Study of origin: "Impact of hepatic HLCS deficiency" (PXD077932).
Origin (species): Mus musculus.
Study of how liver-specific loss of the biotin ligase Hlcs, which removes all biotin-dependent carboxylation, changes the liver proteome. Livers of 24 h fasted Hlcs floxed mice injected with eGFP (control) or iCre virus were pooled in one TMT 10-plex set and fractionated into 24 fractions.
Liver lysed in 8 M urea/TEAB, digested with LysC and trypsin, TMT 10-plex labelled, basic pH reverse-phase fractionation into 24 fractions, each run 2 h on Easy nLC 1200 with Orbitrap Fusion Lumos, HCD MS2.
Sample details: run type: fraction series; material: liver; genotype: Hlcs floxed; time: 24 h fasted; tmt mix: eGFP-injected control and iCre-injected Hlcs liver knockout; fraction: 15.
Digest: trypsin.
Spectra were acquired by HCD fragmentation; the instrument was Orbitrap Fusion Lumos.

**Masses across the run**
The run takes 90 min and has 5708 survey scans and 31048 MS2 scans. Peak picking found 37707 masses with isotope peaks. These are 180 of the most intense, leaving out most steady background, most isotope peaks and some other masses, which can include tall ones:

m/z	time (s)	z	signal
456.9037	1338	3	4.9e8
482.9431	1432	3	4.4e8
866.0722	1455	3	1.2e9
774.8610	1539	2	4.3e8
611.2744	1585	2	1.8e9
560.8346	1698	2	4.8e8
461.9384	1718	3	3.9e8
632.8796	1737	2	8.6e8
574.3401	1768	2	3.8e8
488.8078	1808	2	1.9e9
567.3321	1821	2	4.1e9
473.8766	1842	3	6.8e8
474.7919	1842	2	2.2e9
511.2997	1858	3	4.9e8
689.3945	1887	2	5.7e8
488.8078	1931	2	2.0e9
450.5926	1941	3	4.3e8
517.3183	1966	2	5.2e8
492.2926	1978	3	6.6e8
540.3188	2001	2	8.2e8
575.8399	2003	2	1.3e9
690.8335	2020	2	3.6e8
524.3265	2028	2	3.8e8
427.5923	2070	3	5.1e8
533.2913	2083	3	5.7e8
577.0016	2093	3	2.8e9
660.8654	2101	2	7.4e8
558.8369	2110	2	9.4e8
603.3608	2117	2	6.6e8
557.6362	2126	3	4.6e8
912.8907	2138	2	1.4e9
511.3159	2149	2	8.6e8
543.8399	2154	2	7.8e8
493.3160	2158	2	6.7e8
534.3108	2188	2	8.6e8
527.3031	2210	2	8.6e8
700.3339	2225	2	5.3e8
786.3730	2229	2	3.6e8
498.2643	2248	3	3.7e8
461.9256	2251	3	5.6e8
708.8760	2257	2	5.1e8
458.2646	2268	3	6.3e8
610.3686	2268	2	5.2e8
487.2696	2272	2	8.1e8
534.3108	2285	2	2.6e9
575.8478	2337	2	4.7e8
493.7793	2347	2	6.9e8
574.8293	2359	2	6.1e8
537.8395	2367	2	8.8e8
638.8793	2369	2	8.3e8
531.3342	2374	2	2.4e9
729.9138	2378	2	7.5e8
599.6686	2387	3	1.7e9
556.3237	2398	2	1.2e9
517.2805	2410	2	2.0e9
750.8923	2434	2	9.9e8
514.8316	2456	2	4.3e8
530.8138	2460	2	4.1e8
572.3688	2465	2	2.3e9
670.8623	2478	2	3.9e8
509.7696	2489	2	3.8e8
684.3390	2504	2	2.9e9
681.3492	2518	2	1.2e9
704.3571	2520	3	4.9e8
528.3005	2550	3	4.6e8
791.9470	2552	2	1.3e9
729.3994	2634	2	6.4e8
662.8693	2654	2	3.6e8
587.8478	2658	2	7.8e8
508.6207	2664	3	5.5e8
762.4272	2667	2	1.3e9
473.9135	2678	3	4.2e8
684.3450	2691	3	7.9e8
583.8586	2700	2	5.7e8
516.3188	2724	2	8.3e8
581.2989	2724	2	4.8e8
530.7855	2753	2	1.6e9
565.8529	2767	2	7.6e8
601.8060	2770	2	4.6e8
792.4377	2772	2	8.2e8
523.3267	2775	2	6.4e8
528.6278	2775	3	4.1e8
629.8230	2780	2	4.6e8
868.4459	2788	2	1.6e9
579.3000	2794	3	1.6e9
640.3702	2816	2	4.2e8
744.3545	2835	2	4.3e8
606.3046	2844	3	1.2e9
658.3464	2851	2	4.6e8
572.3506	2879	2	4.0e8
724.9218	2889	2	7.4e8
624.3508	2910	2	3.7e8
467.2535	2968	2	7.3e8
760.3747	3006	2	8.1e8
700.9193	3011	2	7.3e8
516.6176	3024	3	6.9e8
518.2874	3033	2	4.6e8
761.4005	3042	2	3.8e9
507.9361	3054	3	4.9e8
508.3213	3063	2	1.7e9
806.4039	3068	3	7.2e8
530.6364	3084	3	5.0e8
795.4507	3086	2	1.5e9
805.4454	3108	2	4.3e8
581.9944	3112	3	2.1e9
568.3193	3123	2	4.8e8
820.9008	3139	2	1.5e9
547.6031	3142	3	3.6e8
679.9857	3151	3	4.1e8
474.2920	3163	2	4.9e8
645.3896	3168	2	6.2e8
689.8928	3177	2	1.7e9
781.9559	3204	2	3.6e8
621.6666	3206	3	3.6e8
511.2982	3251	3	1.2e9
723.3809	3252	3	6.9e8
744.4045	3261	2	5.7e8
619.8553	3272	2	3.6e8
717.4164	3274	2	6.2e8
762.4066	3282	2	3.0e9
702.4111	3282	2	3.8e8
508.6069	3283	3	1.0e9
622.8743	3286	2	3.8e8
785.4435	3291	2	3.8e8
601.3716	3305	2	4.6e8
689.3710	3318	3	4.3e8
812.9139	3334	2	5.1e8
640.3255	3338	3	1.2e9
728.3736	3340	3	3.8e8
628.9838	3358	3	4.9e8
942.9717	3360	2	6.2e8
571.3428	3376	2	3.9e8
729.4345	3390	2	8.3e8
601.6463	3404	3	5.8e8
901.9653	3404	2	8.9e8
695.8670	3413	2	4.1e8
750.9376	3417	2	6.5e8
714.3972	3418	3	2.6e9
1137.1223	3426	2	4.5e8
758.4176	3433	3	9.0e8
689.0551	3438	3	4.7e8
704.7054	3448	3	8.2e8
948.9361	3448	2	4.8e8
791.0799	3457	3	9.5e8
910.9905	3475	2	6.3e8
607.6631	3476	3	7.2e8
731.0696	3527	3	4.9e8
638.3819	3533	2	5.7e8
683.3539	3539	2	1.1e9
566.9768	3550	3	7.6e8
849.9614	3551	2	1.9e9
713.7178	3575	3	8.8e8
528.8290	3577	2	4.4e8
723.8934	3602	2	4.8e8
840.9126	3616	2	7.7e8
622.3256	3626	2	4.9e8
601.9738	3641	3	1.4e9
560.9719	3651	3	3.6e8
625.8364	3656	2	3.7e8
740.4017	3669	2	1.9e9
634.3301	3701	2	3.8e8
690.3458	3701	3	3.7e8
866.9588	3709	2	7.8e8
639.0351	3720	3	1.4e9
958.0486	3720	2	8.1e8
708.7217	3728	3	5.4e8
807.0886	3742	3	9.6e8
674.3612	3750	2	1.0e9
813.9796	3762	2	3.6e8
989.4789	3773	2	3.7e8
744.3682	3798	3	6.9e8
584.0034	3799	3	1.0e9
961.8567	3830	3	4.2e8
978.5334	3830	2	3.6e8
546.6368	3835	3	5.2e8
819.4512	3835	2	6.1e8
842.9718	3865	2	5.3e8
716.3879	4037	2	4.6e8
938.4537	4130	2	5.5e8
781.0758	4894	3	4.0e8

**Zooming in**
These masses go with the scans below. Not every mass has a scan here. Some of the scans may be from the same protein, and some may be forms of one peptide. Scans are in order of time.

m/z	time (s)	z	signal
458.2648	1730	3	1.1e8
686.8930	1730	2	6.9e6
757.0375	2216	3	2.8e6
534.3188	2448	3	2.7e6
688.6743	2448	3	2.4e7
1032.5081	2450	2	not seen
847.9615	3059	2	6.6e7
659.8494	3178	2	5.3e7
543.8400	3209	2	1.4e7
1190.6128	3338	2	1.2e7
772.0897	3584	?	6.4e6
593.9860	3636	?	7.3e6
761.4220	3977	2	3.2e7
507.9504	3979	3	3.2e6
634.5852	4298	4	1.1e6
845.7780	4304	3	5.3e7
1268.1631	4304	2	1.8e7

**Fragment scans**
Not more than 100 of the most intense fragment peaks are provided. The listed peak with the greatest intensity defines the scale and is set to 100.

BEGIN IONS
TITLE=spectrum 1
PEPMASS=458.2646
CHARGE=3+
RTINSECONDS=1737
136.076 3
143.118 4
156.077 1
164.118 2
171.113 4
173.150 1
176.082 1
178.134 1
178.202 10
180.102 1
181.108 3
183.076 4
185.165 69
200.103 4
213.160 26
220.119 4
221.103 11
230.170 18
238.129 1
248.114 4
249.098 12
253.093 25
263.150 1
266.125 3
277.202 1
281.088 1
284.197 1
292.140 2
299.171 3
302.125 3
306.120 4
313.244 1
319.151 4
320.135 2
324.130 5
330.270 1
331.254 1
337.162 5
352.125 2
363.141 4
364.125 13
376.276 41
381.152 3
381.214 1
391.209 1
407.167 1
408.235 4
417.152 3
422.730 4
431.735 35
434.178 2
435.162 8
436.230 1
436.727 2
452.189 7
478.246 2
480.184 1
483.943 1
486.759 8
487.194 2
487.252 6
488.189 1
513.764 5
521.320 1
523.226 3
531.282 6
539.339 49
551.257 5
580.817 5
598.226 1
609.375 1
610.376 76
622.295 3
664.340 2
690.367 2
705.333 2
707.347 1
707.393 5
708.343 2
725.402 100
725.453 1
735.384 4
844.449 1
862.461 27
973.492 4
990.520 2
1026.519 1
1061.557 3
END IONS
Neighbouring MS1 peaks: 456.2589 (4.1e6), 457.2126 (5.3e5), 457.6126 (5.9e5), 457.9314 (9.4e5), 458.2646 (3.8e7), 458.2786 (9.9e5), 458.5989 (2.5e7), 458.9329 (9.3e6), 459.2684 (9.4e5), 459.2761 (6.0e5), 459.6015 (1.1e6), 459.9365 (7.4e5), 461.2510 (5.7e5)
Top hit: VLVAQHDAYK[TMT6plex] (0.99)
Source protein: Electron transfer flavoprotein subunit alpha, mitochondrial (Etfa, Q99LC5)
Interpreted peaks:
- y1, 376.276
- y2, 539.339
- y3, 610.376
- y4, 725.402
- y5, 862.461
- y5++, 431.735
- y6, 990.520
- y7, 1061.557
- y7++, 531.282
- y8++, 580.817
- b2, 213.160
- y4-H2O, 707.393
- y5-H2O, 844.449
- y5-H2O++, 422.730
- y6-NH3, 973.492
- y6-H2O++, 486.759
- y6-NH3++, 487.252
- a2, 185.165
- internal VA-CO, 143.118
- internal VA, 171.113
- internal AQ, 200.103
- internal QH-CO, 238.129
- internal HD, 253.093
- internal QH, 266.125
- internal LVA, 284.197
- internal VAQ, 299.171
- internal HDA, 324.130
- internal AQH, 337.162
- internal QHD, 381.152
- internal VAQH, 436.230
- internal AQHD, 452.189
- internal HDAY, 487.194
- imm(Y), 136.076
- tag ion, 230.170

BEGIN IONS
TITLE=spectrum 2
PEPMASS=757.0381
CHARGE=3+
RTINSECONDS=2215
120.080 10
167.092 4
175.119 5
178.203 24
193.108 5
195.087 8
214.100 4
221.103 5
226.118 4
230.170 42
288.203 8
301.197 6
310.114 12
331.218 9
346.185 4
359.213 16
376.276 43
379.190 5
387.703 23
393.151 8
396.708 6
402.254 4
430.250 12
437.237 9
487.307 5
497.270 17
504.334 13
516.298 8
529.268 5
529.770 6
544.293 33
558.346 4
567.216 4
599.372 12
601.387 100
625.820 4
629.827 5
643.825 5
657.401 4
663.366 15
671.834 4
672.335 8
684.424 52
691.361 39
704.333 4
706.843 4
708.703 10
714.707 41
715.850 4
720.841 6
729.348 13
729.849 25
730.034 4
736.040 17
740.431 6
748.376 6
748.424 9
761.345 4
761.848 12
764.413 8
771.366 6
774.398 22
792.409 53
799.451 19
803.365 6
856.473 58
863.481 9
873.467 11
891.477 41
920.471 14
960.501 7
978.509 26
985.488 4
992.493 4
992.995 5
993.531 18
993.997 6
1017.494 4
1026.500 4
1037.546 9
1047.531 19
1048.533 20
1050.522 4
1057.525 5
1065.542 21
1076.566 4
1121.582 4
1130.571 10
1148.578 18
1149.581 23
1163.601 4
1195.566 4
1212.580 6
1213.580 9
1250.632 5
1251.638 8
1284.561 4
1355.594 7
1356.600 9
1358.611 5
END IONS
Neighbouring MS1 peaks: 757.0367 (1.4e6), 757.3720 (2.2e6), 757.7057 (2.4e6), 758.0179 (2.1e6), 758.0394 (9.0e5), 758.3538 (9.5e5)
Top hit: [TMT6plex]-EANFTVSSM[Oxidation]HGDM[Oxidation]PQK[TMT6plex] (0.99)
Source protein: Eukaryotic initiation factor 4A-III (Eif4a3, Q91VC3)
Interpreted peaks:
- y1, 376.276
- y2, 504.334
- y3, 601.387
- y3++, 301.197
- y4, 748.424
- y6, 920.471
- y7, 1057.525
- y7++, 529.268
- b1, 359.213
- b2, 430.250
- b3, 544.293
- b4, 691.361
- b5, 792.409
- b6, 891.477
- b7, 978.509
- b8, 1065.542
- b9, 1212.580
- b12++, 761.345
- y2-NH3, 487.307
- y4-CH4SO, 684.424
- y5-CH4SO, 799.451
- y6-CH4SO, 856.473
- y7-CH4SO, 993.531
- y7-CH4SO++, 497.270
- b5-H2O, 774.398
- b6-H2O, 873.467
- b7-H2O, 960.501
- b8-H2O, 1047.531
- b9-CH4SO, 1148.578
- a1, 331.218
- a2, 402.254
- a3, 516.298
- a4, 663.366
- a5, 764.413
- a6, 863.481
- a8, 1037.546
- internal HG-CO, 167.092
- internal HG, 195.087
- internal PQ, 226.118
- internal HGD, 310.114
- imm(F), 120.080
- tag ion, 230.170
- y7++ 13C, 529.770
- b8-H2O 13C, 1048.533
- b9-CH4SO 13C, 1149.581

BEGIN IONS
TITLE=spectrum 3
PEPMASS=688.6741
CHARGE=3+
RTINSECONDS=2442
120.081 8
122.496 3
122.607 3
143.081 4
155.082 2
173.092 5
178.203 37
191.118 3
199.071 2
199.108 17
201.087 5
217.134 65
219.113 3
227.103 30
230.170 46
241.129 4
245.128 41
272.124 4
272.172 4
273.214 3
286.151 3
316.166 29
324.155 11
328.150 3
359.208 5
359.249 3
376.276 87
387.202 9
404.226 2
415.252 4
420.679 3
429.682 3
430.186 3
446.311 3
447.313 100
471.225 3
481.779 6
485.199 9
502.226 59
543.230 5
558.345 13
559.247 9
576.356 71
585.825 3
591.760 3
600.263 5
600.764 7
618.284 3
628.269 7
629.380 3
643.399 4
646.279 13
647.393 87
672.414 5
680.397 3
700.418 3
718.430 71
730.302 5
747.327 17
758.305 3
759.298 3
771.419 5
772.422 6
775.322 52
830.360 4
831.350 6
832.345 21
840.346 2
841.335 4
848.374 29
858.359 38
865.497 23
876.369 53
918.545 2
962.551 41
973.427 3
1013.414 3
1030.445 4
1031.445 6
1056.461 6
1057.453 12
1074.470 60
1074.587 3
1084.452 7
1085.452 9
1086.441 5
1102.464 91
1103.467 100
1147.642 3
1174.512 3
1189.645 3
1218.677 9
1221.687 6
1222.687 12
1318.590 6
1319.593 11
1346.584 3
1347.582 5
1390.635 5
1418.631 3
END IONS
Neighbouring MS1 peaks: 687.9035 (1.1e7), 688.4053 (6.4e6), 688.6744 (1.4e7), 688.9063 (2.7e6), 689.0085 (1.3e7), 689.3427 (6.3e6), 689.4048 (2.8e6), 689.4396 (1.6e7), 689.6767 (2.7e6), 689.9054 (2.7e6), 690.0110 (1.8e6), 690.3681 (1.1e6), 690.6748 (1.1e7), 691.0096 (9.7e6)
Top hit: RETDGSETPEPFAAEAK[TMT6plex] (0.99)
Source protein: Staphylococcal nuclease domain-containing protein 1 (Snd1, Q78PY7)
Interpreted peaks:
- y1, 376.276
- y2, 447.313
- y3, 576.356
- y4, 647.393
- y5, 718.430
- y6, 865.497
- y7, 962.551
- y7++, 481.779
- b2, 286.151
- b3, 387.202
- b4, 502.226
- b5, 559.247
- b6, 646.279
- b7, 775.322
- b8, 876.369
- b9, 973.427
- b10, 1102.464
- b11++, 600.263
- b12, 1346.584
- y1-NH3, 359.249
- y3-H2O, 558.345
- y4-H2O, 629.380
- y5-H2O, 700.418
- y9-H2O++, 585.825
- b4-NH3, 485.199
- b6-H2O, 628.269
- b8-H2O, 858.359
- b8-H2O++, 429.682
- b10-H2O, 1084.452
- a3, 359.208
- a6, 618.284
- a7, 747.327
- a8, 848.374
- a10, 1074.470
- a12, 1318.590
- internal AA, 143.081
- internal AE-CO, 173.092
- internal FA-CO, 191.118
- internal TP, 199.108
- internal AE, 201.087
- internal PF-CO, 217.134
- internal FA, 219.113
- internal PE, 227.103
- internal PF, 245.128
- internal AAE, 272.124
- internal PFA, 316.166
- internal PEP, 324.155
- internal ETP, 328.150
- internal PEPF, 471.225
- imm(F), 120.081
- tag ion, 230.170
- b8-H2O++ 13C, 430.186
- b10 13C, 1103.467
- b12 13C, 1347.582

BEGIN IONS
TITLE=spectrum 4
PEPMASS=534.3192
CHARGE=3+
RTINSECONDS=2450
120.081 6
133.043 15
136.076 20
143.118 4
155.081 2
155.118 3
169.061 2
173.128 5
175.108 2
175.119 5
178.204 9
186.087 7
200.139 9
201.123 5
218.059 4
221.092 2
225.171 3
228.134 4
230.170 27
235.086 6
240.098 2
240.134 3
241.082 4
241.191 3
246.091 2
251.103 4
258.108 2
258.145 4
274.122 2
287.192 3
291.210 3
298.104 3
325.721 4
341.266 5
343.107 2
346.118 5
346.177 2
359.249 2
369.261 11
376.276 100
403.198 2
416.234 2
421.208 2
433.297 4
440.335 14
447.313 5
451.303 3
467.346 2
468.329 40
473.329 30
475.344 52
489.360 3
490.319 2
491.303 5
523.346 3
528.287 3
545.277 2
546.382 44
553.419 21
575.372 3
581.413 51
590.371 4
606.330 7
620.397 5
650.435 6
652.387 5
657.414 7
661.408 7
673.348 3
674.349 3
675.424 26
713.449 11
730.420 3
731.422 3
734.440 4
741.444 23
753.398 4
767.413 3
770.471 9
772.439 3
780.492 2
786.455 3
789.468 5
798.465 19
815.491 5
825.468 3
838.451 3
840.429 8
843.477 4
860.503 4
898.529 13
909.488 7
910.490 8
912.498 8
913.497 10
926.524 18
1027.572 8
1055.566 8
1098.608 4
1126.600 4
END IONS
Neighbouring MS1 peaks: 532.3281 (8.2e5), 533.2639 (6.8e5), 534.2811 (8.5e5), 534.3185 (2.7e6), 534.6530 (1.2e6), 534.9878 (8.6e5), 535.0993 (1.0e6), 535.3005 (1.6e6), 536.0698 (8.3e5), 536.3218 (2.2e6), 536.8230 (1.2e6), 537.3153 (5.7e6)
Top hit: RIVVLC[Carbamidomethyl]GQEAVK[TMT6plex] (0.99)
Source protein: Cytochrome P450 2A5 (Cyp2a5, P20852)
Interpreted peaks:
- y1, 376.276
- y2, 475.344
- y3, 546.382
- y4, 675.424
- y6, 860.503
- b3, 369.261
- b4, 468.329
- b5, 581.413
- b5++, 291.210
- b6, 741.444
- b7, 798.465
- b8, 926.524
- b9, 1055.566
- b9++, 528.287
- b10, 1126.600
- y1-NH3, 359.249
- y4-H2O, 657.414
- y5-NH3, 786.455
- y6-NH3, 843.477
- b4-NH3, 451.303
- a3, 341.266
- a4, 440.335
- a5, 553.419
- a6, 713.449
- a7, 770.471
- a8, 898.529
- a9, 1027.572
- a10, 1098.608
- internal GQ, 186.087
- internal C[Carbamidomethyl]G, 218.059
- internal QE-H2O, 240.098
- internal QE, 258.108
- internal LC[Carbamidomethyl], 274.122
- internal C[Carbamidomethyl]GQ, 346.118
- imm(C(cam)), 133.043
- tag ion, 230.170

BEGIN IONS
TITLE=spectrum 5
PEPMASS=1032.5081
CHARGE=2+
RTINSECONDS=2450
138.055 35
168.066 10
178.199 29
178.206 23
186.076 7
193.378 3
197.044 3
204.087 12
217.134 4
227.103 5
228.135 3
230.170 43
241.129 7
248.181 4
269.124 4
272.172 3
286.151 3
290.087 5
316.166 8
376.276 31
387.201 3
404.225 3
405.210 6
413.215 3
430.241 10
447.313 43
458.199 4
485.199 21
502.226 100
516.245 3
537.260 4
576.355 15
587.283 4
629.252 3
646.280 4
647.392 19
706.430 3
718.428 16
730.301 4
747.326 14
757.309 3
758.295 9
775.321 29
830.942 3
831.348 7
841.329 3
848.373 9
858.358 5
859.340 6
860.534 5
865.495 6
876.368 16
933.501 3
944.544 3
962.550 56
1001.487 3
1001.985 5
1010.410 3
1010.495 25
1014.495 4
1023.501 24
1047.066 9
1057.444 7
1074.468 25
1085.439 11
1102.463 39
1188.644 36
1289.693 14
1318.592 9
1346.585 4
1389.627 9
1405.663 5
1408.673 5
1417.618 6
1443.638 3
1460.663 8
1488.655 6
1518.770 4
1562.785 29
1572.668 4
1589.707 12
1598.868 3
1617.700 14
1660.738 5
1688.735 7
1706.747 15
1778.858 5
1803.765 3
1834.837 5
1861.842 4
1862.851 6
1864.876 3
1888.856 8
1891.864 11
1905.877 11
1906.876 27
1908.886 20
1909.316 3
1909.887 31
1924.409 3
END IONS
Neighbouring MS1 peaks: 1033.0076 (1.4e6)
Same neutral mass as scan 3, at another charge and at about the same time. Recurring here: scan 3's b12, y1, y2, y3, y4, y5, y6 and y7.
Top hit: RETDGSETPEPFAAEAK[TMT6plex] (0.99)
Source protein: Staphylococcal nuclease domain-containing protein 1 (Snd1, Q78PY7)
Interpreted peaks:
- y1, 376.276
- y2, 447.313
- y3, 576.355
- y4, 647.392
- y5, 718.428
- y6, 865.495
- y7, 962.550
- y9, 1188.644
- y10, 1289.693
- y13, 1562.785
- y15, 1778.858
- b2, 286.151
- b3, 387.201
- b4, 502.226
- b6, 646.280
- b7, 775.321
- b8, 876.368
- b10, 1102.463
- b12, 1346.585
- b13, 1417.618
- b14, 1488.655
- b15, 1617.700
- b16, 1688.735
- y7-H2O, 944.544
- b2-NH3, 269.124
- b4-NH3, 485.199
- b6-NH3, 629.252
- b7-H2O, 757.309
- b7-NH3, 758.295
- b8-H2O, 858.358
- b8-NH3, 859.340
- b10-NH3, 1085.439
- a7, 747.326
- a8, 848.373
- a10, 1074.468
- a12, 1318.592
- a13, 1389.627
- a14, 1460.663
- a15, 1589.707
- a16, 1660.738
- p-H2O++, 1023.501
- internal PE, 227.103
- internal PFA, 316.166
- internal PFAAE, 516.245
- internal PFAAEA, 587.283
- tag ion, 230.170

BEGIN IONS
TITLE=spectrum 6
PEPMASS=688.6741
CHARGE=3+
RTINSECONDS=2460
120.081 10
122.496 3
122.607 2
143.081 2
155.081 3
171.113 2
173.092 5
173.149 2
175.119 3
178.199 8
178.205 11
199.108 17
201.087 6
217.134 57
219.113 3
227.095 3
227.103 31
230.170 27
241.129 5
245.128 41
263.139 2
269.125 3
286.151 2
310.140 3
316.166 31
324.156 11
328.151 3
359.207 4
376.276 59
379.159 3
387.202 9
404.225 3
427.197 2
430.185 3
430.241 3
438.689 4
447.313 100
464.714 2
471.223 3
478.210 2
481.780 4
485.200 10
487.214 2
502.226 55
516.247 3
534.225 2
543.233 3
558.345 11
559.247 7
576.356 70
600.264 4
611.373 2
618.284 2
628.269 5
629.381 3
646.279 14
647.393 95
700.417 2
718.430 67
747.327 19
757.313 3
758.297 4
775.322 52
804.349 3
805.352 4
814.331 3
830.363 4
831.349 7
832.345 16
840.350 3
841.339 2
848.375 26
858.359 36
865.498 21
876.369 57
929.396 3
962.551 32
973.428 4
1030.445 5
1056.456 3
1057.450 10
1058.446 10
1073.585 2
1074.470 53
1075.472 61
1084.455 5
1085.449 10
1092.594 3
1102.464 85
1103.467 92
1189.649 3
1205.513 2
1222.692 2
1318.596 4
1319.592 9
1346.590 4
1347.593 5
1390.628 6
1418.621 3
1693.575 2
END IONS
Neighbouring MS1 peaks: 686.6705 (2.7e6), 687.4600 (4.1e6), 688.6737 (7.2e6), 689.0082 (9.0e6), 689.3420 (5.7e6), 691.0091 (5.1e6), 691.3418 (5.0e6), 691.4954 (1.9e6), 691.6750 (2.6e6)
Same precursor as scan 3 and at about the same time. Recurring here: scan 3's y1, y2, y3, y4, y5, y6, y7 and y7++.
Top hit: RETDGSETPEPFAAEAK[TMT6plex] (0.99)
Source protein: Staphylococcal nuclease domain-containing protein 1 (Snd1, Q78PY7)
Interpreted peaks:
- y1, 376.276
- y2, 447.313
- y3, 576.356
- y4, 647.393
- y5, 718.430
- y6, 865.498
- y7, 962.551
- y7++, 481.780
- b2, 286.151
- b3, 387.202
- b4, 502.226
- b5, 559.247
- b6, 646.279
- b7, 775.322
- b8, 876.369
- b8++, 438.689
- b9, 973.428
- b9++, 487.214
- b10, 1102.464
- b11++, 600.264
- b12, 1346.590
- y3-H2O, 558.345
- y4-H2O, 629.381
- y5-H2O, 700.417
- y8-H2O, 1073.585
- b2-NH3, 269.125
- b4-NH3, 485.200
- b6-H2O, 628.269
- b7-H2O, 757.313
- b7-NH3, 758.297
- b7-H2O++, 379.159
- b8-H2O, 858.359
- b9-H2O++, 478.210
- b10-H2O, 1084.455
- a3, 359.207
- a6, 618.284
- a7, 747.327
- a8, 848.375
- a10, 1074.470
- a12, 1318.596
- internal AA, 143.081
- internal TP-CO, 171.113
- internal AE-CO, 173.092
- internal TP, 199.108
- internal AE, 201.087
- internal PF-CO, 217.134
- internal FA, 219.113
- internal PE, 227.103
- internal PF, 245.128
- internal ETP-H2O, 310.140
- internal PFA, 316.166
- internal PEP, 324.156
- internal ETP, 328.151
- internal PEPF, 471.223
- internal PFAAE, 516.247
- imm(F), 120.081
- tag ion, 230.170
- a10 13C, 1075.472
- b10 13C, 1103.467
- b12 13C, 1347.593

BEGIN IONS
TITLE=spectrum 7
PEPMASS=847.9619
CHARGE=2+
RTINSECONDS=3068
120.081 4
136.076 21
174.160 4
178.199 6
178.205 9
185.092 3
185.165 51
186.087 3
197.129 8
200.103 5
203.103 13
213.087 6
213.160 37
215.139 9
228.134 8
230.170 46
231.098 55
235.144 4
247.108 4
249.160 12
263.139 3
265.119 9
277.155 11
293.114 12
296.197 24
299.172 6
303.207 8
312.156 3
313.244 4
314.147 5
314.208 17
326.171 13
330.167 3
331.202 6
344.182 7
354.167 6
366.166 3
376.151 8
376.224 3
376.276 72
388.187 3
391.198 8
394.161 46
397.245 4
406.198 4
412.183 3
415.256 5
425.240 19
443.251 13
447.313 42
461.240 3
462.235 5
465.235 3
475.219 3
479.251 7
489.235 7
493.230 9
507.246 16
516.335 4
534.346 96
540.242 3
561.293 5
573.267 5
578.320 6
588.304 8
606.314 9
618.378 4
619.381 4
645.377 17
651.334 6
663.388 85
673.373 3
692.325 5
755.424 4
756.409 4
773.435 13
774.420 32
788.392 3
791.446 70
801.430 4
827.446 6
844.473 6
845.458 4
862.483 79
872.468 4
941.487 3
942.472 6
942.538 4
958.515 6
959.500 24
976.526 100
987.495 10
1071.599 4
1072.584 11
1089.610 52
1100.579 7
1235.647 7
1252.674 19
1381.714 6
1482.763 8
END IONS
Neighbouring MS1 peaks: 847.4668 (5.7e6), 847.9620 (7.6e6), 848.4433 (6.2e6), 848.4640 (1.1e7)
Top hit: VITEYLNAQESAK[TMT6plex] (0.99)
Source protein: Staphylococcal nuclease domain-containing protein 1 (Snd1, Q78PY7)
Interpreted peaks:
- y1, 376.276
- y2, 447.313
- y3, 534.346
- y4, 663.388
- y5, 791.446
- y6, 862.483
- y7, 976.526
- y8, 1089.610
- y9, 1252.674
- y10, 1381.714
- y11, 1482.763
- b2, 213.160
- b3, 314.208
- b4, 443.251
- b5, 606.314
- y3-H2O, 516.335
- y4-H2O, 645.377
- y5-H2O, 773.435
- y5-NH3, 774.420
- y6-H2O, 844.473
- y6-NH3, 845.458
- y7-H2O, 958.515
- y7-NH3, 959.500
- y8-H2O, 1071.599
- y8-NH3, 1072.584
- y9-NH3, 1235.647
- b3-H2O, 296.197
- b4-H2O, 425.240
- b5-H2O, 588.304
- a2, 185.165
- a4, 415.256
- a5, 578.320
- internal NA, 186.087
- internal IT-H2O, 197.129
- internal AQ, 200.103
- internal TE-CO, 203.103
- internal TE-H2O, 213.087
- internal IT, 215.139
- internal LN, 228.134
- internal TE, 231.098
- internal YL-CO, 249.160
- internal EY-CO, 265.119
- internal YL, 277.155
- internal EY, 293.114
- internal LNA, 299.172
- internal NAQ, 314.147
- internal ITE-H2O, 326.171
- internal ITE, 344.182
- internal TEY-H2O, 376.151
- internal EYL-H2O, 388.187
- internal YLN, 391.198
- internal TEY, 394.161
- internal EYL, 406.198
- internal YLNA, 462.235
- internal ITEY, 507.246
- imm(Y), 136.076
- tag ion, 230.170

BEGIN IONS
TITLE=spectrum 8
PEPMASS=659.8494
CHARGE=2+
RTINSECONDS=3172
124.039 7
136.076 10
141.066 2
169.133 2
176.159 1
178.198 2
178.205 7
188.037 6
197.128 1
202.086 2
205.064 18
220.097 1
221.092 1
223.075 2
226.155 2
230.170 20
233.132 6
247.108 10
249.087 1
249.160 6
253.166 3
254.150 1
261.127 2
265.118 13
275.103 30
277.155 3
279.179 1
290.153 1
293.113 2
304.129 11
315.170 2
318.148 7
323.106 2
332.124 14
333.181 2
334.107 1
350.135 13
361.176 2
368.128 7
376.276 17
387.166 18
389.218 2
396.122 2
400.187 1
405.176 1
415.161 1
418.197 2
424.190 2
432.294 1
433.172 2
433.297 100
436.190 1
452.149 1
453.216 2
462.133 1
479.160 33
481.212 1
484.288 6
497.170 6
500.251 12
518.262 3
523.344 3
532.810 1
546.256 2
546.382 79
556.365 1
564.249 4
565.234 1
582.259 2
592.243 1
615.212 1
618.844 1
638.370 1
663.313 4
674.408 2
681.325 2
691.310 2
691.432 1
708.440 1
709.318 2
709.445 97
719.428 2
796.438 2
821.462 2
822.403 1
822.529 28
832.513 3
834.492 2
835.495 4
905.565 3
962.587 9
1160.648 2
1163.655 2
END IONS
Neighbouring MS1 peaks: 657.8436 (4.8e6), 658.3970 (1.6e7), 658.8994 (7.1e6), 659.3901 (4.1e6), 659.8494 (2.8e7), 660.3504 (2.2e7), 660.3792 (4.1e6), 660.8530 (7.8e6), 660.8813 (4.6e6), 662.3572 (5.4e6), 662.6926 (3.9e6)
Top hit: EYGM[Oxidation]IYLGK[TMT6plex] (0.99)
Source protein: Staphylococcal nuclease domain-containing protein 1 (Snd1, Q78PY7)
Interpreted peaks:
- y1, 376.276
- y2, 433.297
- y3, 546.382
- y4, 709.445
- y5, 822.529
- b2, 293.113
- b3, 350.135
- b4, 497.170
- y4-H2O, 691.432
- y6-CH4SO, 905.565
- y7-CH4SO, 962.587
- b2-H2O, 275.103
- b3-H2O, 332.124
- b4-CH4SO, 433.172
- b4-H2O, 479.160
- b5-CH4SO, 546.256
- b5-H2O, 592.243
- b6-CH4SO, 709.318
- b7-CH4SO, 822.403
- a2, 265.118
- internal GM[Oxidation], 205.064
- internal YG, 221.092
- internal M[Oxidation]I-CO, 233.132
- internal IY-CO, 249.160
- internal M[Oxidation]I, 261.127
- internal IY, 277.155
- internal GM[Oxidation]I, 318.148
- internal YGM[Oxidation], 368.128
- internal M[Oxidation]IY, 424.190
- internal YGM[Oxidation]I, 481.212
- imm(Y), 136.076
- tag ion, 230.170

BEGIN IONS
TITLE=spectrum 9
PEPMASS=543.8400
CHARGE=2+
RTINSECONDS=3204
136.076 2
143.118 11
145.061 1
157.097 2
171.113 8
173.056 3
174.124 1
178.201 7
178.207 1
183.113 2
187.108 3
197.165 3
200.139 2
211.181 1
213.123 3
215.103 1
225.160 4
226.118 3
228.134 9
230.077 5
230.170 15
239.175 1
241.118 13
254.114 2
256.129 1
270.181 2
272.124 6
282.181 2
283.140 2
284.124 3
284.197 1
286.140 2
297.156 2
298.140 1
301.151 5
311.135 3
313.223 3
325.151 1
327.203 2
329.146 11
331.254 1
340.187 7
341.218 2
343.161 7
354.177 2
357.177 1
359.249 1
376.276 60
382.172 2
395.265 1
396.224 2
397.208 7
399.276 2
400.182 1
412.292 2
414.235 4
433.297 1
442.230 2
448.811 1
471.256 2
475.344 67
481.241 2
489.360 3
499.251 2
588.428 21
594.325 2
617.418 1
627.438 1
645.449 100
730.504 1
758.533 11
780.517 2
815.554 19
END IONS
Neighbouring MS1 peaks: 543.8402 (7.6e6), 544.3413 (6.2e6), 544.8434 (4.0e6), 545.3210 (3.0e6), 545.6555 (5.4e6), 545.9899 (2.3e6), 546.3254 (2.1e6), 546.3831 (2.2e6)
Top hit: GDVGLGLVK[TMT6plex] (0.99)
Source protein: Staphylococcal nuclease domain-containing protein 1 (Snd1, Q78PY7)
Interpreted peaks:
- y1, 376.276
- y2, 475.344
- y3, 588.428
- y4, 645.449
- y5, 758.533
- y6, 815.554
- b2, 173.056
- b3, 272.124
- b4, 329.146
- b5, 442.230
- b6, 499.251
- y1-NH3, 359.249
- y4-H2O, 627.438
- b3-H2O, 254.114
- b4-H2O, 311.135
- b6-H2O, 481.241
- b7-H2O, 594.325
- a2, 145.061
- a4, 301.151
- a5, 414.235
- a6, 471.256
- internal GL-CO, 143.118
- internal VG, 157.097
- internal GL, 171.113
- internal DV-CO, 187.108
- internal DV, 215.103
- internal GLG, 228.134
- internal VGL, 270.181
- internal LGL, 284.197
- internal VGLG, 327.203
- internal GLGL, 341.218
- tag ion, 230.170

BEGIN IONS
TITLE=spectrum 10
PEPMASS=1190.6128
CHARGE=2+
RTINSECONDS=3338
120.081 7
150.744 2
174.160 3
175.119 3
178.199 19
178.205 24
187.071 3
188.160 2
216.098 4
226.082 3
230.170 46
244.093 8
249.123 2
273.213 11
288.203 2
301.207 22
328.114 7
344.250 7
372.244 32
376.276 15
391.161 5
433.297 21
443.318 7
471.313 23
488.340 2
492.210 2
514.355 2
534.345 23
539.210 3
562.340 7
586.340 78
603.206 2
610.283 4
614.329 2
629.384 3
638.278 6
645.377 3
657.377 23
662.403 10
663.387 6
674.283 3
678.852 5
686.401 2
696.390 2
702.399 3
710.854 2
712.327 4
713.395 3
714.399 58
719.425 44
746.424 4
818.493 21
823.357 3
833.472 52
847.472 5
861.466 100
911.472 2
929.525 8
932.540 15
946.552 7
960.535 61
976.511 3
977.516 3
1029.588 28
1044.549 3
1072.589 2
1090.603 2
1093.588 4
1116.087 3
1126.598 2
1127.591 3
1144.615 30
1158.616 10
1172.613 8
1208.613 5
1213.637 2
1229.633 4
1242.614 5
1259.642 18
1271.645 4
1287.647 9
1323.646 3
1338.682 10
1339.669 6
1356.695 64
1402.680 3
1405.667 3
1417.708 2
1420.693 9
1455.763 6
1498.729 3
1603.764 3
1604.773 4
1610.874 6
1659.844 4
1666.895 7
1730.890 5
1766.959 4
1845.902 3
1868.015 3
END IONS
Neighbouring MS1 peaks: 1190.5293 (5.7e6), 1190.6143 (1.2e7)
Top hit: [TMT6plex]-AAVDAGFVPN[Deamidated]DM[Oxidation]QVGQTGK[TMT6plex] (0.99)
Source protein: Electron transfer flavoprotein subunit alpha, mitochondrial (Etfa, Q99LC5)
Interpreted peaks:
- y1, 376.276
- y2, 433.297
- y3, 534.345
- y4, 662.403
- y5, 719.425
- y6, 818.493
- y7, 946.552
- y8, 1093.588
- y9, 1208.613
- y10, 1323.646
- y11, 1420.693
- y11++, 710.854
- b1, 301.207
- b2, 372.244
- b3, 471.313
- b4, 586.340
- b5, 657.377
- b6, 714.399
- b7, 861.466
- b8, 960.535
- b10, 1172.613
- b11, 1287.647
- y4-NH3, 645.377
- y5-NH3, 702.399
- y7-NH3, 929.525
- y8-CH4SO, 1029.588
- y11-CH4SO, 1356.695
- y11-H2O, 1402.680
- y11-CH4SO++, 678.852
- y12-CH4SO, 1455.763
- y14-CH4SO, 1659.844
- y15-CH4SO, 1730.890
- b6-H2O, 696.390
- b13-CH4SO, 1498.729
- a1, 273.213
- a2, 344.250
- a3, 443.318
- a5, 629.384
- a6, 686.401
- a7, 833.472
- a8, 932.540
- a10, 1144.615
- a11, 1259.642
- p-CH4SO++, 1158.616
- internal DA, 187.071
- internal DAG, 244.093
- internal PN[Deamidated]D, 328.114
- internal DAGF, 391.161
- internal PN[Deamidated]DM[Oxidation]Q, 603.206
- imm(F), 120.081
- tag ion, 230.170

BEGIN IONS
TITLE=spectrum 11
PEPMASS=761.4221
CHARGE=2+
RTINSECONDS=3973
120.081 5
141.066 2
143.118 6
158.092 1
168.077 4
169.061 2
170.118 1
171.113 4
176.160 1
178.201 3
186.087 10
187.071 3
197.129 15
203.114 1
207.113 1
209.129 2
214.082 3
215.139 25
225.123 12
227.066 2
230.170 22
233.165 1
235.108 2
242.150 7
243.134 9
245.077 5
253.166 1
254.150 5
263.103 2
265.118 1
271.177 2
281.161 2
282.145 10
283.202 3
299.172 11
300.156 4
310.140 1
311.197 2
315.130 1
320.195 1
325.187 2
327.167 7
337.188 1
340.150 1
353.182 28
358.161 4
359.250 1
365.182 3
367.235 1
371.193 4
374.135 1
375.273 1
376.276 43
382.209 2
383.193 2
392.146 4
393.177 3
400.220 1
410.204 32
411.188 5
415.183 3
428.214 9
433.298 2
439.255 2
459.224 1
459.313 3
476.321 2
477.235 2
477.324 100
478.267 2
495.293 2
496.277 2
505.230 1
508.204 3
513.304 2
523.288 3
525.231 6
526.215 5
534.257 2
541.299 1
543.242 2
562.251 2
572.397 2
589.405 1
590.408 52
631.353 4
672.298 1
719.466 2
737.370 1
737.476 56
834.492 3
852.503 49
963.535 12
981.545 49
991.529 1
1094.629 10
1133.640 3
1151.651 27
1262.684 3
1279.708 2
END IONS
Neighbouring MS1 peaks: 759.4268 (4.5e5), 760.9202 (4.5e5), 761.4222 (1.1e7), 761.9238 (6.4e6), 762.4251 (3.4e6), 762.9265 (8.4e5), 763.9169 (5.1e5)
Top hit: ELQGLEDFITK[TMT6plex] (0.99)
Source protein: Cytochrome P450 2A5 (Cyp2a5, P20852) (or a close relative)
Interpreted peaks:
- y1, 376.276
- y2, 477.324
- y3, 590.408
- y4, 737.476
- y5, 852.503
- y6, 981.545
- y7, 1094.629
- y8, 1151.651
- y9, 1279.708
- b2, 243.134
- b3, 371.193
- b4, 428.214
- b5, 541.299
- y1-NH3, 359.250
- y2-H2O, 459.313
- y3-H2O, 572.397
- y4-H2O, 719.466
- y5-H2O, 834.492
- y6-H2O, 963.535
- y8-H2O, 1133.640
- y9-NH3, 1262.684
- y9-H2O++, 631.353
- b2-H2O, 225.123
- b3-H2O, 353.182
- b4-H2O, 410.204
- b4-NH3, 411.188
- b5-H2O, 523.288
- a2, 215.139
- a4, 400.220
- a5, 513.304
- internal GL-CO, 143.118
- internal QG-CO, 158.092
- internal GL, 171.113
- internal QG, 186.087
- internal ED-H2O, 227.066
- internal DF-CO, 235.108
- internal LQ, 242.150
- internal ED, 245.077
- internal DF, 263.103
- internal GLE-H2O, 282.145
- internal LQG, 299.172
- internal GLE, 300.156
- internal LED-H2O, 340.150
- internal LED, 358.161
- internal EDF-H2O, 374.135
- internal EDF, 392.146
- internal GLED, 415.183
- internal DFIT, 477.235
- internal LEDF, 505.230
- imm(F), 120.081
- tag ion, 230.170

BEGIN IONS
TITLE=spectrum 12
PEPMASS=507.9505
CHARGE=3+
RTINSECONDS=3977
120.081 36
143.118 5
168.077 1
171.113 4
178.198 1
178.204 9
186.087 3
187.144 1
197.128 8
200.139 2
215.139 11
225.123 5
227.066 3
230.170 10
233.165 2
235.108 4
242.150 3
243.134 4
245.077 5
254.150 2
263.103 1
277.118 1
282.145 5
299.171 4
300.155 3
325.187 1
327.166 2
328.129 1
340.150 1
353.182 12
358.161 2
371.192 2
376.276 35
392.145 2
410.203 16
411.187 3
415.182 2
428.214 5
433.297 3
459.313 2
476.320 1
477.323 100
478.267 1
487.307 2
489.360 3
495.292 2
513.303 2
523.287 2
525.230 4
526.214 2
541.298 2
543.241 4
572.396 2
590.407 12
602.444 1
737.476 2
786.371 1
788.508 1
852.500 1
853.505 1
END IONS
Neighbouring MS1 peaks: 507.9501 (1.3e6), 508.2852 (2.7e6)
Same neutral mass as scan 11, at another charge and at about the same time. Shared peaks include that scan's b3, b4, b5, y1, y2, y3, y4 and y5.
Top hit: ELQGLEDFITK[TMT6plex] (0.99)
Source protein: Cytochrome P450 2A5 (Cyp2a5, P20852) (or a close relative)
Interpreted peaks:
- y1, 376.276
- y2, 477.323
- y3, 590.407
- y4, 737.476
- y5, 852.500
- b2, 243.134
- b3, 371.192
- b4, 428.214
- b5, 541.298
- y2-H2O, 459.313
- y3-H2O, 572.396
- b2-H2O, 225.123
- b3-H2O, 353.182
- b4-H2O, 410.203
- b4-NH3, 411.187
- b5-H2O, 523.287
- a2, 215.139
- a5, 513.303
- internal GL-CO, 143.118
- internal GL, 171.113
- internal QG, 186.087
- internal ED-H2O, 227.066
- internal DF-CO, 235.108
- internal LQ, 242.150
- internal ED, 245.077
- internal DF, 263.103
- internal GLE-H2O, 282.145
- internal LQG, 299.171
- internal GLE, 300.155
- internal LED-H2O, 340.150
- internal LED, 358.161
- internal EDF, 392.145
- internal GLED, 415.182
- imm(F), 120.081
- tag ion, 230.170
- y5 13C, 853.505

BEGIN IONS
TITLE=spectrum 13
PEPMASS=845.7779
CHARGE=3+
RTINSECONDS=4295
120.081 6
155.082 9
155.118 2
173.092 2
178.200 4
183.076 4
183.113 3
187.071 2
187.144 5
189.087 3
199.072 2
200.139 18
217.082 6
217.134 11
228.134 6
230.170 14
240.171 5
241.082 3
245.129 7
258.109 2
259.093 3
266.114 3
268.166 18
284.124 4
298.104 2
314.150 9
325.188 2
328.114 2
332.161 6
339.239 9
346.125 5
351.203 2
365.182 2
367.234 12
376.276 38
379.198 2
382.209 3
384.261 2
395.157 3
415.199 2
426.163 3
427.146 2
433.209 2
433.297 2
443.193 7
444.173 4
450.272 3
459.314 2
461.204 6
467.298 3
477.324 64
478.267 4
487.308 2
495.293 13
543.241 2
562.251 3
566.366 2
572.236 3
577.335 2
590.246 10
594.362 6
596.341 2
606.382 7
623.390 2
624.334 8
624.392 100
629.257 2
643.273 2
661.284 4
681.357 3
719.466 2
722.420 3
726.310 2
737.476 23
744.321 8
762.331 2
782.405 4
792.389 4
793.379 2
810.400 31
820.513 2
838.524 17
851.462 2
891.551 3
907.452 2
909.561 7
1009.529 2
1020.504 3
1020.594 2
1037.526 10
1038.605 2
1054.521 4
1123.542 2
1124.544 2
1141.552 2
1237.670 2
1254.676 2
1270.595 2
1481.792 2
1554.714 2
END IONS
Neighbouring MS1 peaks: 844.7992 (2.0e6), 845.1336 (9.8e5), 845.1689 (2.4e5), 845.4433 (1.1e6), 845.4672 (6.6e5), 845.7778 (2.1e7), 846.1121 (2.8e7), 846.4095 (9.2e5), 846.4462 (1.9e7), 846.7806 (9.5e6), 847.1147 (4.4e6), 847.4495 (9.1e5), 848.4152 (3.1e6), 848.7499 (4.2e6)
Top hit: NLPGLVQEGEPFSEEATLFTK[TMT6plex] (0.99)
Source protein: Staphylococcal nuclease domain-containing protein 1 (Snd1, Q78PY7)
Interpreted peaks:
- y1, 376.276
- y2, 477.324
- y3, 624.392
- y4, 737.476
- y5, 838.524
- y6, 909.561
- y7, 1038.605
- y9, 1254.676
- y14++, 907.452
- b2, 228.134
- b3, 325.188
- b4, 382.209
- b5, 495.293
- b6, 594.362
- b7, 722.420
- b8, 851.462
- b10, 1037.526
- y2-H2O, 459.314
- y3-H2O, 606.382
- y4-H2O, 719.466
- y5-H2O, 820.513
- y6-H2O, 891.551
- y7-H2O, 1020.594
- b4-NH3, 365.182
- b5-NH3, 478.267
- b6-NH3, 577.335
- b10-NH3, 1020.504
- a2, 200.139
- a5, 467.298
- a6, 566.366
- a10, 1009.529
- internal PG, 155.082
- internal AT, 173.092
- internal EG, 187.071
- internal SE-CO, 189.087
- internal SE-H2O, 199.072
- internal SE, 217.082
- internal PF-CO, 217.134
- internal EE-H2O, 241.082
- internal PF, 245.129
- internal QE, 258.109
- internal EE, 259.093
- internal GEP-H2O, 266.114
- internal LPG, 268.166
- internal GEP, 284.124
- internal PFS-H2O, 314.150
- internal SEE-H2O, 328.114
- internal PFS, 332.161
- internal SEE, 346.125
- internal PGLV, 367.234
- internal QEGE, 444.173
- internal EPFS, 461.204
- internal PFSEE, 590.246
- internal PGLVQE, 624.334
- internal PFSEEA, 661.284
- imm(F), 120.081
- tag ion, 230.170

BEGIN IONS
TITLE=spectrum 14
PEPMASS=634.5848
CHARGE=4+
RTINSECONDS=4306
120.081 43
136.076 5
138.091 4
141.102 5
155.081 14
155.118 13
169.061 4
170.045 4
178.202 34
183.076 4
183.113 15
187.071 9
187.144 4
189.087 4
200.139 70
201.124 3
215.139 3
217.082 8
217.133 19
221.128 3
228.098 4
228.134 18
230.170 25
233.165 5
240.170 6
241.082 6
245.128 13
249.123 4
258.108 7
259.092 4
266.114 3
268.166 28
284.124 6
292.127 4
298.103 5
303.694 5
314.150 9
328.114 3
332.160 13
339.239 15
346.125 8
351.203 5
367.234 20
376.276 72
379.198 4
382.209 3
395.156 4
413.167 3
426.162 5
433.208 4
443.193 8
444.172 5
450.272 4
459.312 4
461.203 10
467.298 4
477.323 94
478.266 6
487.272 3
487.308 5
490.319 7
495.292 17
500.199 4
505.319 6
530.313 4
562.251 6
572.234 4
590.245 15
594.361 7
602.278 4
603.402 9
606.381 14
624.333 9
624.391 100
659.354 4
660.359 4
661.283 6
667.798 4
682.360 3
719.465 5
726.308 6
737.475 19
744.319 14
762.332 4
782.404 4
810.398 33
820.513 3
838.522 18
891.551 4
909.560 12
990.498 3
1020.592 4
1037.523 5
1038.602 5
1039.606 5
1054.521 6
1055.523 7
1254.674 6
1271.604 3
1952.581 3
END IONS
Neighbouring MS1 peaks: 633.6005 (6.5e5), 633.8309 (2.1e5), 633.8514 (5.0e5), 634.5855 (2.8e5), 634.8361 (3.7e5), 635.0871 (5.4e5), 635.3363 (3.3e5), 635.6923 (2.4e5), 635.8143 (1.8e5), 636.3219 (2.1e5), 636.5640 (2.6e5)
The same neutral mass as scan 13, at another charge and at about the same time. The peaks in common include scan 13's y1, y2, y3, y4, y5, y6, y7 and y9.
Top hit: NLPGLVQEGEPFSEEATLFTK[TMT6plex] (0.99)
Source protein: Staphylococcal nuclease domain-containing protein 1 (Snd1, Q78PY7)
Interpreted peaks:
- y1, 376.276
- y2, 477.323
- y3, 624.391
- y4, 737.475
- y5, 838.522
- y6, 909.560
- y7, 1038.602
- y9, 1254.674
- b2, 228.134
- b4, 382.209
- b5, 495.292
- b6, 594.361
- b10, 1037.523
- y2-H2O, 459.312
- y3-H2O, 606.381
- y3-H2O++, 303.694
- y4-H2O, 719.465
- y5-H2O, 820.513
- y6-H2O, 891.551
- y7-H2O, 1020.592
- b5-NH3, 478.266
- a2, 200.139
- a5, 467.298
- internal PG, 155.081
- internal EG-H2O, 169.061
- internal EG, 187.071
- internal TL-CO, 187.144
- internal SE-CO, 189.087
- internal TL, 215.139
- internal SE, 217.082
- internal PF-CO, 217.133
- internal FT-CO, 221.128
- internal EE-H2O, 241.082
- internal PF, 245.128
- internal FT, 249.123
- internal QE, 258.108
- internal EE, 259.092
- internal GEP-H2O, 266.114
- internal LPG, 268.166
- internal GEP, 284.124
- internal PFS-H2O, 314.150
- internal SEE-H2O, 328.114
- internal PFS, 332.160
- internal SEE, 346.125
- internal PGLV, 367.234
- internal EGEP, 413.167
- internal QEGE, 444.172
- internal EPFS, 461.203
- internal PFSEE, 590.245
- internal PGLVQE, 624.333
- internal PFSEEA, 661.283
- imm(F), 120.081
- tag ion, 230.170
- y7 13C, 1039.606

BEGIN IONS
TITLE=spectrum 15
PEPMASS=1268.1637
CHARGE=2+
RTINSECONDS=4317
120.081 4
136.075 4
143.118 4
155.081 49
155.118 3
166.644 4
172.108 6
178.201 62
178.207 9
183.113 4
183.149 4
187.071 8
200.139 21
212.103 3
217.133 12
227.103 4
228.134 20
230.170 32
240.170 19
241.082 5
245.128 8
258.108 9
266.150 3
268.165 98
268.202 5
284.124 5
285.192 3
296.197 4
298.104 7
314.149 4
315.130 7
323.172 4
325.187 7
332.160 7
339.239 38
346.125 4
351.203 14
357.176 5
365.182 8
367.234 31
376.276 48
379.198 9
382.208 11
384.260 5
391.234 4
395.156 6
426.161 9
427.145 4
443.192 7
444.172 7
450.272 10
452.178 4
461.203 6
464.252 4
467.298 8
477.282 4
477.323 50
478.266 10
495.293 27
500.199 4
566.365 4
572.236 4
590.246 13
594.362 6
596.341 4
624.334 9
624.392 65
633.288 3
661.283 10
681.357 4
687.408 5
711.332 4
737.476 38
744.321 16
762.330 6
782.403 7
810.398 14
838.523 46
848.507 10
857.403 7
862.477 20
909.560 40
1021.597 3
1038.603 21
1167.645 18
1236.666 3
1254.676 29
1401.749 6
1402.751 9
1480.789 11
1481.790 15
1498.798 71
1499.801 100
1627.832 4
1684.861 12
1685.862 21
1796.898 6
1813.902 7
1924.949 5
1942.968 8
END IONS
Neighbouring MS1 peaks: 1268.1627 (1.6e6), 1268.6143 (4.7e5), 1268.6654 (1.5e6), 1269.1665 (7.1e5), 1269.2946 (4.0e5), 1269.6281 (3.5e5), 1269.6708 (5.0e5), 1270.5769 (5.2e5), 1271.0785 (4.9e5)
The same neutral mass as scan 13, in a different charge state and at about the same time. Shared peaks include that scan's y1, y2, y3, y4, y5, y6, y7 and y9.
Top hit: NLPGLVQEGEPFSEEATLFTK[TMT6plex] (0.99)
Source protein: Staphylococcal nuclease domain-containing protein 1 (Snd1, Q78PY7)
Interpreted peaks:
- y1, 376.276
- y2, 477.323
- y3, 624.392
- y4, 737.476
- y5, 838.523
- y6, 909.560
- y7, 1038.603
- y8, 1167.645
- y9, 1254.676
- y10, 1401.749
- y11, 1498.798
- y12, 1627.832
- y13, 1684.861
- y14, 1813.902
- b2, 228.134
- b3, 325.187
- b4, 382.208
- b5, 495.293
- b6, 594.362
- y9-H2O, 1236.666
- y11-H2O, 1480.789
- y15-NH3, 1924.949
- b4-NH3, 365.182
- b5-H2O, 477.282
- b5-NH3, 478.266
- a2, 200.139
- a5, 467.298
- a6, 566.365
- internal PG, 155.081
- internal EG, 187.071
- internal PF-CO, 217.133
- internal EP, 227.103
- internal PF, 245.128
- internal QE, 258.108
- internal LPG, 268.165
- internal GEP, 284.124
- internal PFS-H2O, 314.149
- internal QEG, 315.130
- internal PFS, 332.160
- internal SEE, 346.125
- internal VQE, 357.176
- internal PGLV, 367.234
- internal QEGE, 444.172
- internal EPFS, 461.203
- internal PFSEE, 590.246
- internal PGLVQE, 624.334
- internal PFSEEA, 661.283
- imm(F), 120.081
- tag ion, 230.170
- y10 13C, 1402.751
- y11-H2O 13C, 1481.790
- y11 13C, 1499.801
- y13 13C, 1685.862

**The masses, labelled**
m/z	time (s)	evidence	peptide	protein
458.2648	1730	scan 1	VLVAQHDAYK[TMT6plex]	Etfa
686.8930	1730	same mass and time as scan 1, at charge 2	VLVAQHDAYK[TMT6plex]	Etfa
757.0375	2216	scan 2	[TMT6plex]-EANFTVSSM[Oxidation]HGDM[Oxidation]PQK[TMT6plex]	Eif4a3
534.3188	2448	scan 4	RIVVLC[Carbamidomethyl]GQEAVK[TMT6plex]	Cyp2a5
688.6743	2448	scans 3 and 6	RETDGSETPEPFAAEAK[TMT6plex]	Snd1
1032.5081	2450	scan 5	RETDGSETPEPFAAEAK[TMT6plex]	Snd1
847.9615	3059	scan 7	VITEYLNAQESAK[TMT6plex]	Snd1
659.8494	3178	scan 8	EYGM[Oxidation]IYLGK[TMT6plex]	Snd1
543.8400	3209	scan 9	GDVGLGLVK[TMT6plex]	Snd1
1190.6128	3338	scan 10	[TMT6plex]-AAVDAGFVPN[Deamidated]DM[Oxidation]QVGQTGK[TMT6plex]	Etfa
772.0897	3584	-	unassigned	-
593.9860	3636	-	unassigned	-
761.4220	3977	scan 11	ELQGLEDFITK[TMT6plex]	Cyp2a5 (or a close relative)
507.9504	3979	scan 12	ELQGLEDFITK[TMT6plex]	Cyp2a5 (or a close relative)
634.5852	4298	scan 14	NLPGLVQEGEPFSEEATLFTK[TMT6plex]	Snd1
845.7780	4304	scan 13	NLPGLVQEGEPFSEEATLFTK[TMT6plex]	Snd1
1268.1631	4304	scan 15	NLPGLVQEGEPFSEEATLFTK[TMT6plex]	Snd1

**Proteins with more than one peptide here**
- Scans 1 and 10: 2 peptides of Electron transfer flavoprotein subunit alpha, mitochondrial (Etfa, Q99LC5). These scans cover residues 76-85 and 250-268 of its 333 residues.
- Scans 3, 5, 6, 7, 8, 9, 13, 14 and 15: 5 peptides of Staphylococcal nuclease domain-containing protein 1 (Snd1, Q78PY7). These scans cover residues 108-116, 233-249, 566-586, 849-857 and 874-886 of its 910 residues.
- Scans 4, 11 and 12: 2 peptides of Cytochrome P450 2A5 (Cyp2a5, P20852). These scans cover residues 77-88 and 240-250 of its 494 residues. 1 of the peptides could also come from a close relative.